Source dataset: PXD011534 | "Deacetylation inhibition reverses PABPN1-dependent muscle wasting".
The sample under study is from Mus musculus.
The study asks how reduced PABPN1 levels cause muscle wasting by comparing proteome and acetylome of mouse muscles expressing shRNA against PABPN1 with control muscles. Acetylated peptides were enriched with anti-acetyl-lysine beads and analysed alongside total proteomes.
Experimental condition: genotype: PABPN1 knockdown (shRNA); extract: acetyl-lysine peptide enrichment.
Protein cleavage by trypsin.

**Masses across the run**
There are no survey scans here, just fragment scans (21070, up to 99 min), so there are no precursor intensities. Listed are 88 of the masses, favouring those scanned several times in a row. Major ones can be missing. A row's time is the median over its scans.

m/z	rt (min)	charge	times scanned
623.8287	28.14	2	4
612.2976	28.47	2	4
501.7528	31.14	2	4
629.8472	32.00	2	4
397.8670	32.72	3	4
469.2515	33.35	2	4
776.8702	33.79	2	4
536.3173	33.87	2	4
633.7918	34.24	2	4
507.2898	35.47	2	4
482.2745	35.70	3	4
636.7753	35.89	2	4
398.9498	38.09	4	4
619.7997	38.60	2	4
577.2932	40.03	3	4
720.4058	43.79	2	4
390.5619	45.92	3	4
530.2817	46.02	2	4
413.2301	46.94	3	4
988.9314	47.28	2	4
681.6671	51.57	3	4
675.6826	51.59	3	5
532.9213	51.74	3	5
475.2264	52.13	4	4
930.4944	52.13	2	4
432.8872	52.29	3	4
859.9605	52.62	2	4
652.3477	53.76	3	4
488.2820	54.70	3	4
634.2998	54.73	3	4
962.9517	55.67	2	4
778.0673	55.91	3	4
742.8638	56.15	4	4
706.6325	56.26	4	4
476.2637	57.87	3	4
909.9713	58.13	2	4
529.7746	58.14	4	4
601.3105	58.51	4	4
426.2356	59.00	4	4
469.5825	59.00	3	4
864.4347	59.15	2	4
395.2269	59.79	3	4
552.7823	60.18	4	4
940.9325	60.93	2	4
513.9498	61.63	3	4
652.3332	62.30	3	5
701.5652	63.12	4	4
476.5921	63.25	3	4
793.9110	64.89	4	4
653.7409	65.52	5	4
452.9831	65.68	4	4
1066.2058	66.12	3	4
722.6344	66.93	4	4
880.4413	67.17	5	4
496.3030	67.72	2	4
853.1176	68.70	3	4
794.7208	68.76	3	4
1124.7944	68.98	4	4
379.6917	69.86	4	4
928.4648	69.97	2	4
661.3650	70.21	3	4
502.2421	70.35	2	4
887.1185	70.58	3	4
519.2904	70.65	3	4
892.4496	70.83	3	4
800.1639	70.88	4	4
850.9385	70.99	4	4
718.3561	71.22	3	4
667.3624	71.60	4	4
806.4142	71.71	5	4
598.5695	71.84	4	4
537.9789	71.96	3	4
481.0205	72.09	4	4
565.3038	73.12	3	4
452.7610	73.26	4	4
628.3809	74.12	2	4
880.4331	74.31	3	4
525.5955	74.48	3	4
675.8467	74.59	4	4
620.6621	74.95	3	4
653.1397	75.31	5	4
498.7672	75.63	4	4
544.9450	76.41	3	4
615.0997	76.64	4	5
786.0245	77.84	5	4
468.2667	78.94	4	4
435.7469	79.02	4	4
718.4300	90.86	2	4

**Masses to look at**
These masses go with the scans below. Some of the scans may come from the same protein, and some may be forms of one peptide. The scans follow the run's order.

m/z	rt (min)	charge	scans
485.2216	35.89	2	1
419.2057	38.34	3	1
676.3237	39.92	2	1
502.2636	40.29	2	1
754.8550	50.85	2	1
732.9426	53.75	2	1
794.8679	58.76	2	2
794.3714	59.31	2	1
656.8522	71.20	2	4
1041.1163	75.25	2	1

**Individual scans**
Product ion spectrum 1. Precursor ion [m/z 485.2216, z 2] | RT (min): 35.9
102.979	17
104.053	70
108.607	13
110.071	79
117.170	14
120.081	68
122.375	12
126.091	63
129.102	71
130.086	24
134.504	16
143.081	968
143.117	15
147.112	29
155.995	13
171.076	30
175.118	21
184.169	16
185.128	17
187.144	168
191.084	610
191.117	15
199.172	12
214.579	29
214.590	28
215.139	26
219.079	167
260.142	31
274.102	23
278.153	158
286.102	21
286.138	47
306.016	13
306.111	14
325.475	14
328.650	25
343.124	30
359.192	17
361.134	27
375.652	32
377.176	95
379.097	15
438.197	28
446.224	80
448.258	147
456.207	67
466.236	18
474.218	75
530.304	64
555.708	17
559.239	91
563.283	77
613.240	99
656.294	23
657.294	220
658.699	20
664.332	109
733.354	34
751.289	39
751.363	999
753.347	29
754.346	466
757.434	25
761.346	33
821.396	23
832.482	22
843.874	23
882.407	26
Ions assigned: 104.053 imm M; 129.102 y1-H2O; 130.086 y1-NH3; 147.112 y1; 191.084 a2; 219.079 b2; 260.142 y2-H2O; 274.102 internal TDG; 278.153 y2; 286.138 internal DGL; 306.111 b3; 361.134 internal STDG; 448.258 y4; 563.283 y5; 664.332 y6; 733.354 y7-H2O; 751.363 y7; 882.407 y8
Top hit: SMSTDGLMK
Conf.: firm
Protein: Citrate synthase, mitochondrial (Cs, Q9CZU6)

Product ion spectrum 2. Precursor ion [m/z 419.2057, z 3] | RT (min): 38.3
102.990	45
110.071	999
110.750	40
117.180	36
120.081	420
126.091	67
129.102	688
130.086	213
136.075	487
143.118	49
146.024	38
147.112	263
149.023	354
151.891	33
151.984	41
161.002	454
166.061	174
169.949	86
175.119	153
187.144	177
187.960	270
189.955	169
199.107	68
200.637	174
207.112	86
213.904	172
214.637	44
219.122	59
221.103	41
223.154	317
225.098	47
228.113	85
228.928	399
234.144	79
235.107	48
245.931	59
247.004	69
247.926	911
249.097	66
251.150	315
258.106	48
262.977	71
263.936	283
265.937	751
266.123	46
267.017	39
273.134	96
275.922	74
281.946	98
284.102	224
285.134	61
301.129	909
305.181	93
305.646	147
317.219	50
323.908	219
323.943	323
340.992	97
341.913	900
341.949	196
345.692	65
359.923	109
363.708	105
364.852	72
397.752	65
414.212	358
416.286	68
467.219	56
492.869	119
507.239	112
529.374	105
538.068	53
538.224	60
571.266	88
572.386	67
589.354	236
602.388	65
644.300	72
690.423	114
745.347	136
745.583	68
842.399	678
Ions assigned: 110.071 imm H; 129.102 y1-H2O; 130.086 y1-NH3; 136.075 imm Y; 147.112 y1; 234.144 y2; 273.134 a2; 301.129 b2; 305.181 y3; 364.852 y10+++; 414.212 b3; 507.239 y5; 538.224 internal PTHSD; 644.300 y6; 745.347 y7; 842.399 y8
Top hit: YHIPTHSDASK
Conf.: firm
Protein: PDZ and LIM domain 5 (Pdlim5, Q9CRA2)

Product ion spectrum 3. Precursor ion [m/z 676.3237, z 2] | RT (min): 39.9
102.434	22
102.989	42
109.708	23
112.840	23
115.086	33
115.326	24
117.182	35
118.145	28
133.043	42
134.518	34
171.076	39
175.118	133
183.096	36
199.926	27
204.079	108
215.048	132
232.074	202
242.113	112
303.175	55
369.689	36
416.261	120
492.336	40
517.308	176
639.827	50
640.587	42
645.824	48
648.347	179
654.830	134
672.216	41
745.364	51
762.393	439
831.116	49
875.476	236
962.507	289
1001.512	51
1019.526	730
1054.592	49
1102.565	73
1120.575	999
Ions assigned: 133.043 imm C(cam); 175.118 y1; 204.079 a2; 232.074 b2; 303.175 y2; 416.261 y3; 517.308 y4; 648.347 y5; 745.364 y6-NH3; 762.393 y6; 875.476 y7; 962.507 y8; 1001.512 y9-H2O; 1019.526 y9; 1102.565 y10-H2O; 1120.575 y10
Top hit: AC(+57.02)TGSLNMTLQR
Conf.: firm
Protein: PDZ and LIM domain 5 (Pdlim5, Q9CRA2)

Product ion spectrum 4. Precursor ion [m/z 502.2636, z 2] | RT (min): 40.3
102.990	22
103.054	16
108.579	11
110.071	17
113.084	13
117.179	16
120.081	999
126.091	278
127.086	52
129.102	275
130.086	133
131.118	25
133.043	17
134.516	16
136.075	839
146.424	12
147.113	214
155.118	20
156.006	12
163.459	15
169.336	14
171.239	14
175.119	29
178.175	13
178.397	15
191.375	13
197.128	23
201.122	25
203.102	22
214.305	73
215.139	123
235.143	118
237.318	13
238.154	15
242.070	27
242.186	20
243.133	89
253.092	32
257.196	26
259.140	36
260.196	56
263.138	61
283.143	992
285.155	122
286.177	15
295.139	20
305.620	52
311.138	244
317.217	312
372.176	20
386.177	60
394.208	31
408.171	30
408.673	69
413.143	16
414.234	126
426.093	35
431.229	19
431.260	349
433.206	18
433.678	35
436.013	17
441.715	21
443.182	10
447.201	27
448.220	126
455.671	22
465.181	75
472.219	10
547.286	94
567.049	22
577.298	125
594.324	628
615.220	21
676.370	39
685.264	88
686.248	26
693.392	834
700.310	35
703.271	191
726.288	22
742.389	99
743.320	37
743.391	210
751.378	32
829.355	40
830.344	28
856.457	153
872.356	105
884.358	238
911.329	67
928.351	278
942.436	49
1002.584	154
Ions assigned: 120.081 imm F; 126.091 imm K(ac)-NH3; 129.102 y1-H2O; 130.086 y1-NH3; 136.075 imm Y; 147.113 y1; 235.143 internal YV-CO; 263.138 internal YV; 283.143 a2; 285.155 internal NK(+42.01); 311.138 b2; 317.217 y2; 414.234 y3-NH3; 431.260 y3; 448.220 internal YNK(+42.01); 547.286 internal VYNK(+42.01); 577.298 y4-NH3; 594.324 y4; 676.370 y5-NH3; 693.392 y5; 856.457 y6
Top hit: FYVYNK(+42.01)K
Conf.: firm
Protein: Serine beta-lactamase-like protein LACTB, mitochondrial (Lactb, Q9EP89)

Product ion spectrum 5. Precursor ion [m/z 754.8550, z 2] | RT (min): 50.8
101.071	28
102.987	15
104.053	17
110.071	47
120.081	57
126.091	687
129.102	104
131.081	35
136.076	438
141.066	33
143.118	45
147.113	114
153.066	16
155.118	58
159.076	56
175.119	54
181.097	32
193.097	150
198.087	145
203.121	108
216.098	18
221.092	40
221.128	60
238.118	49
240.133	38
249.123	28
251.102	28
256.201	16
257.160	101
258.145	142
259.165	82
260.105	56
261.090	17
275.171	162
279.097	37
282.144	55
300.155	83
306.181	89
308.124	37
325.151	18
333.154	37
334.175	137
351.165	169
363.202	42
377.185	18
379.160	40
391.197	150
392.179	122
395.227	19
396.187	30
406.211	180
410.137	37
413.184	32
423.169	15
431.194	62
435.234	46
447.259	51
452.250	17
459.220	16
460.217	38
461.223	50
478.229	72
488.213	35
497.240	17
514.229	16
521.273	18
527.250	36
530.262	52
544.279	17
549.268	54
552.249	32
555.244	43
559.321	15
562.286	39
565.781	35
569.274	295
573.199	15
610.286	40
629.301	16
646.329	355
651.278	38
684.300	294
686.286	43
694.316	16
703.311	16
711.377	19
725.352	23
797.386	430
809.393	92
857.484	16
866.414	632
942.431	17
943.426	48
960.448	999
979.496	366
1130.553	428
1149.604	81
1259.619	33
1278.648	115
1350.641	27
Ions assigned: 101.071 imm Q; 104.053 imm M; 126.091 imm K(ac)-NH3; 129.102 y1-H2O; 131.081 a2; 136.076 imm Y; 141.066 b2-H2O; 143.118 imm K(ac); 147.113 y1; 159.076 b2; 193.097 internal GY-CO; 198.087 b3-H2O; 216.098 b3; 221.092 internal GY; 251.102 internal DY-CO; 257.160 y2-H2O; 258.145 y2-NH3; 260.105 internal MQ; 275.171 y2; 279.097 internal DY; 306.181 internal YK(+42.01)-CO; 308.124 internal SGY; 334.175 internal YK(+42.01); 351.165 a4; 379.160 b4; 391.197 internal GYK(+42.01); 392.179 internal YLD; 406.211 y3; 410.137 internal DYM; 423.169 internal YMQ; 447.259 internal K(+42.01)YL; 478.229 internal SGYK(+42.01); 497.240 internal YK(+42.01)Y; 521.273 a5; 549.268 b5; 555.244 internal YLDY; 562.286 internal K(+42.01)YLD; 565.781 y8++; 569.274 y4; 684.300 y5; 694.316 b6-H2O; 797.386 y6; 942.431 y7-H2O; 943.426 y7-NH3; 960.448 y7; 1130.553 y8; 1350.641 y10
Top hit: ASGYK(+42.01)YLDYMQK
Conf.: firm
Protein: Serine beta-lactamase-like protein LACTB, mitochondrial (Lactb, Q9EP89)

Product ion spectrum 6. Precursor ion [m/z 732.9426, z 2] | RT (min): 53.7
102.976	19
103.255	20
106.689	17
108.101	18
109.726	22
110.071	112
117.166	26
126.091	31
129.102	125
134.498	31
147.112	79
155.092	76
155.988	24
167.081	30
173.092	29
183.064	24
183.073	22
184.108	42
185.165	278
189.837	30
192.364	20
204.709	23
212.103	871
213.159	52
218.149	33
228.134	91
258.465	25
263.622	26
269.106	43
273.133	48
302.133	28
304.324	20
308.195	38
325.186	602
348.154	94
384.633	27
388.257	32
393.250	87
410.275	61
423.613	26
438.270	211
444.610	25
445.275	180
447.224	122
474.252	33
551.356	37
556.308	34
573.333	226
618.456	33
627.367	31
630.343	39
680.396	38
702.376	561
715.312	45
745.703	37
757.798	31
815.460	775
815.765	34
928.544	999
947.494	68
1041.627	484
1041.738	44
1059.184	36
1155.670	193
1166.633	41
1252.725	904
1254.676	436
Ions assigned: 126.091 imm K(ac)-NH3; 129.102 y1-H2O; 147.112 y1; 184.108 internal PN-CO; 185.165 a2; 212.103 internal PN; 213.159 b2; 218.149 y2; 228.134 internal NI; 325.186 internal PNI; 388.257 y3; 438.270 internal PNIL; 445.275 y4; 551.356 internal PNILL; 556.308 y5-NH3; 573.333 y5; 680.396 internal PNILLE; 702.376 y6; 815.460 y7; 928.544 y8; 1041.627 y9; 1155.670 y10; 1252.725 y11
Top hit: IVPNILLEQGK(+42.01)AK
Conf.: firm
Protein: Citrate synthase, mitochondrial (Cs, Q9CZU6)

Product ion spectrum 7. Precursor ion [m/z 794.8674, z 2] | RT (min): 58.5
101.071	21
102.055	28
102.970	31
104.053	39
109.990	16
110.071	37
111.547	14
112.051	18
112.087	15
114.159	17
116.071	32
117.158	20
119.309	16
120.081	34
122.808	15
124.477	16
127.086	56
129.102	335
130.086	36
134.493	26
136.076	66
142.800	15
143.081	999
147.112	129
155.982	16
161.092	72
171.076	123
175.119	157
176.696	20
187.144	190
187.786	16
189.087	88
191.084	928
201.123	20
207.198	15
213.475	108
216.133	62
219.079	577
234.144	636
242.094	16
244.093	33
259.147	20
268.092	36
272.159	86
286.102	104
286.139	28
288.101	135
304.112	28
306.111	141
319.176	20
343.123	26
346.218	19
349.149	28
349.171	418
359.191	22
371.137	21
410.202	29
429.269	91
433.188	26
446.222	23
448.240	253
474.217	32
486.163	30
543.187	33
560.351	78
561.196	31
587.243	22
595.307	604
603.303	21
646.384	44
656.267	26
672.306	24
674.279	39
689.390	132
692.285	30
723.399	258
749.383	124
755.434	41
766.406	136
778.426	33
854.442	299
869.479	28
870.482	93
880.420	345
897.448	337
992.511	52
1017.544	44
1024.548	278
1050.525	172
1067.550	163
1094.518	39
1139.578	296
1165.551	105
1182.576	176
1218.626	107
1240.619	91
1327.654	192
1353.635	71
Against scan 1, the neutral mass is about 619.29 Da heavier. The peaks in common include that scan's b2, b3 and y1. Shifted by that mass: that scan's y2 to 897.448 (y7 here), y4 to 1067.550 (y9 here), y5 to 1182.576 (y10 here).
Ions assigned: 104.053 imm M; 120.081 imm F; 129.102 y1-H2O; 130.086 y1-NH3; 147.112 y1; 161.092 internal ST-CO; 171.076 internal ST-H2O; 189.087 internal ST; 191.084 a2; 216.133 y2-H2O; 219.079 b2; 234.144 y2; 286.102 internal STD-H2O; 286.139 internal DGL; 288.101 b3-H2O; 304.112 internal STD; 306.111 b3; 319.176 internal K(+43.01)F; 349.171 y3; 448.240 y4; 561.196 b6-H2O; 595.307 y5; 674.279 b7-H2O; 692.285 b7; 749.383 y6-NH3; 766.406 y6; 880.420 y7-NH3; 897.448 y7; 1050.525 y9-NH3; 1067.550 y9; 1165.551 y10-NH3; 1182.576 y10; 1353.635 y12-NH3
Top hit: SMSTDGLMK(+43.01)FVDSK
Conf.: good
Protein: Citrate synthase, mitochondrial (Cs, Q9CZU6)

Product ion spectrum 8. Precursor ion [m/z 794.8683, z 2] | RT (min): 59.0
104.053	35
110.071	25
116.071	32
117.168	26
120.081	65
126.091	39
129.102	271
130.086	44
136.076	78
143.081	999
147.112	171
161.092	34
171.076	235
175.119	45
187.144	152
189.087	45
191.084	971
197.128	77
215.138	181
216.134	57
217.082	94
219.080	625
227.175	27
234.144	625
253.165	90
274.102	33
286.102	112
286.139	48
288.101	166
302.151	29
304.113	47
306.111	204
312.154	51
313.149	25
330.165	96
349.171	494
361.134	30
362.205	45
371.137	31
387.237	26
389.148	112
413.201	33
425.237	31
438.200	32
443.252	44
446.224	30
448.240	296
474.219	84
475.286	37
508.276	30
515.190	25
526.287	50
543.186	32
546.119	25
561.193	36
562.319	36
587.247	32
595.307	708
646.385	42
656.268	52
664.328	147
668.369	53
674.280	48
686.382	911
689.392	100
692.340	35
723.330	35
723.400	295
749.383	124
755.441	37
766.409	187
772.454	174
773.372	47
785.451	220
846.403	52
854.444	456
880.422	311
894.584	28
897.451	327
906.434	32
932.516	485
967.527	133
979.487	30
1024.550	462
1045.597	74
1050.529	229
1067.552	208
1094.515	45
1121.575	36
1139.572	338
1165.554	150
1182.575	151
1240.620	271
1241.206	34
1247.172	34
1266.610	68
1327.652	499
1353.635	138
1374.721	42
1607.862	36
The same neutral mass and time as scan 7, whose y2, y3, y4, y5, y6, y7, y9 and y10 are here too. So this is probably the same peptide, though this scan can't settle it alone.
Ions assigned: none made
Top hit: no peptide assigned

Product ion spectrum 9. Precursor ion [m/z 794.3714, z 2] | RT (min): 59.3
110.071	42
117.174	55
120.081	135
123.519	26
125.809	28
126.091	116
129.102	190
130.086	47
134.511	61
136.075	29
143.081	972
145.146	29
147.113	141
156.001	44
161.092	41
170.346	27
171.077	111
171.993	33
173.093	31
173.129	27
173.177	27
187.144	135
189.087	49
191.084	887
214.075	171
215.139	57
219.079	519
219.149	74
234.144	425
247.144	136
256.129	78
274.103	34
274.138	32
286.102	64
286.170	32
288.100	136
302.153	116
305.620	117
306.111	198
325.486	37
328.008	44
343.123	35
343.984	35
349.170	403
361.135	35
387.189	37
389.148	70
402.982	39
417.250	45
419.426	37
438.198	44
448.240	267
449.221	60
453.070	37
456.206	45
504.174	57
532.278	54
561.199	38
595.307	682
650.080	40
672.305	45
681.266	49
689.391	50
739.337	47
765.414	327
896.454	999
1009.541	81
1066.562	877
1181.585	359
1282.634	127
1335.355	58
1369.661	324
Relative to scan 7, the neutral mass is about 0.99 Da lighter. Shared peaks include scan 7's b2, b3, y1, y2, y3, y4 and y5. Moved by the same mass: that scan's y6 to 765.414, y7 to 896.454, y9 to 1066.562, y10 to 1181.585.
Ions assigned: 120.081 imm F; 126.091 imm K(ac)-NH3; 129.102 y1-H2O; 130.086 y1-NH3; 147.113 y1; 161.092 internal ST-CO; 171.077 internal ST-H2O; 189.087 internal ST; 191.084 a2; 219.079 b2; 219.149 internal FV-CO; 234.144 y2; 247.144 internal FV; 274.103 internal TDG; 288.100 b3-H2O; 302.153 internal MK(+42.01); 306.111 b3; 349.170 y3; 361.135 internal STDG; 387.189 internal TDGL; 389.148 b4-H2O; 417.250 internal K(+42.01)FV; 448.240 y4; 449.221 internal MK(+42.01)F; 504.174 b5-H2O; 532.278 internal K(+42.01)FVD; 561.199 b6-H2O; 595.307 y5; 765.414 y6; 896.454 y7; 1009.541 y8; 1066.562 y9; 1181.585 y10; 1282.634 y11; 1369.661 y12
Top hit: SMSTDGLMK(+42.01)FVDSK
Conf.: firm
Protein: Citrate synthase, mitochondrial (Cs, Q9CZU6)

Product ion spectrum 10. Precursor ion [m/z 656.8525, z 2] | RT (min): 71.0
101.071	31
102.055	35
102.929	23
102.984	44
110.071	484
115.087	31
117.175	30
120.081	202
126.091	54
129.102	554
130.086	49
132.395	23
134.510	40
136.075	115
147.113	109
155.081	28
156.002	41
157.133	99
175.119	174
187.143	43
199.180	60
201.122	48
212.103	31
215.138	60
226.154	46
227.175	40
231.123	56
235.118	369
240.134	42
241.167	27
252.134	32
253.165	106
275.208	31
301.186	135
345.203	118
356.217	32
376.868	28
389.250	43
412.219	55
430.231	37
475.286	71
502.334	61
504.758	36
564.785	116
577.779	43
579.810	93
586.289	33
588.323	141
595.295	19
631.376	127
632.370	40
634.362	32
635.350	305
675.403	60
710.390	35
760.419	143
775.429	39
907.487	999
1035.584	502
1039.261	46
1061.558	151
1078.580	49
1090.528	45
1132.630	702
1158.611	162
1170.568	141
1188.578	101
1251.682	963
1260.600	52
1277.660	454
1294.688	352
Ions assigned: none made
Top hit: not identified

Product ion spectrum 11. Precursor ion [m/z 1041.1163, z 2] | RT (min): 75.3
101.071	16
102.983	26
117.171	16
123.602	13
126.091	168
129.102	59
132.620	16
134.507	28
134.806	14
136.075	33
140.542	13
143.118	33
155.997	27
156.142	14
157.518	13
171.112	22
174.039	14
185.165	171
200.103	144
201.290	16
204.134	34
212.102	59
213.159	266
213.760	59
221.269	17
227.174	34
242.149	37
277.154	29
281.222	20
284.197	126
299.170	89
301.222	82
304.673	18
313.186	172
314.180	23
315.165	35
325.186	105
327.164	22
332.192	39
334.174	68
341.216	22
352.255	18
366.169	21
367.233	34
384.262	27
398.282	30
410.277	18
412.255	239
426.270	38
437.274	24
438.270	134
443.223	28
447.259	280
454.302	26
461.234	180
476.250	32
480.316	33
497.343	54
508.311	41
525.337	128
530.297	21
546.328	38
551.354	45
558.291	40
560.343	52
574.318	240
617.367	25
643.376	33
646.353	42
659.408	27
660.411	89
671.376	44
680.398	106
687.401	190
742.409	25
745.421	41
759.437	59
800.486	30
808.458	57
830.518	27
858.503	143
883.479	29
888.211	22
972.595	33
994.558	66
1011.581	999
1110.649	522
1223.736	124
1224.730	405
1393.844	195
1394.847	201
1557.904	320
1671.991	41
Ions assigned: 101.071 imm Q; 126.091 imm K(ac)-NH3; 129.102 y1-H2O; 136.075 imm Y; 143.118 imm K(ac); 171.112 internal VA; 185.165 a2; 200.103 internal AQ; 204.134 y2; 212.102 internal PN; 213.159 b2; 227.174 internal IL; 242.149 internal QL; 277.154 internal LY; 284.197 b3; 299.170 internal VAQ; 313.186 internal AQL; 314.180 y3-H2O; 315.165 y3-NH3; 325.186 internal PNI; 332.192 y3; 334.174 internal YK(+42.01); 341.216 internal NIL; 384.262 a4; 412.255 b4; 438.270 internal PNIL; 443.223 y4-H2O; 447.259 internal LYK(+42.01); 454.302 internal NILL; 461.234 y4; 476.250 internal AQLY; 480.316 internal K(+42.01)IVP; 497.343 a5; 508.311 b5-NH3; 525.337 b5; 546.328 internal YK(+42.01)IV; 551.354 internal PNILL; 560.343 internal LYK(+42.01)I; 574.318 y5; 671.376 b6-NH3; 680.398 internal PNILLE; 687.401 y6; 800.486 y7; 858.503 b7; 994.558 y9-NH3; 1011.581 y9; 1110.649 y10; 1223.736 y11; 1393.844 y12; 1394.847 b12
Top hit: LVAQLYK(+42.01)IVPNILLEQGK
Conf.: firm
Protein: Citrate synthase, mitochondrial (Cs, Q9CZU6)

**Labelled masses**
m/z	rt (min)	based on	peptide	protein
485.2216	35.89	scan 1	SMSTDGLMK	Cs
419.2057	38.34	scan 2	YHIPTHSDASK	Pdlim5
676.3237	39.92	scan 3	AC(+57.02)TGSLNMTLQR	Pdlim5
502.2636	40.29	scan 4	FYVYNK(+42.01)K	Lactb
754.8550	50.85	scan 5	ASGYK(+42.01)YLDYMQK	Lactb
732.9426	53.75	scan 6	IVPNILLEQGK(+42.01)AK	Cs
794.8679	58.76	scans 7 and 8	SMSTDGLMK(+43.01)FVDSK	Cs
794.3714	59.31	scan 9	SMSTDGLMK(+42.01)FVDSK	Cs
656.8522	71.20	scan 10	unknown	-
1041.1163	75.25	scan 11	LVAQLYK(+42.01)IVPNILLEQGK	Cs

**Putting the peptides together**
- Scans 1, 6, 7, 9 and 11: 4 peptides of Citrate synthase, mitochondrial (Cs, Q9CZU6). These scans cover residues 376-395 and 451-464 of its 464 residues.
- Scans 2 and 3: 2 peptides of PDZ and LIM domain 5 (Pdlim5, Q9CRA2). These scans cover residues 72-83 and 128-138 of its 214 residues.
- Scans 4 and 5: 2 peptides of Serine beta-lactamase-like protein LACTB, mitochondrial (Lactb, Q9EP89). These scans cover residues 342-353 and 378-384 of its 551 residues.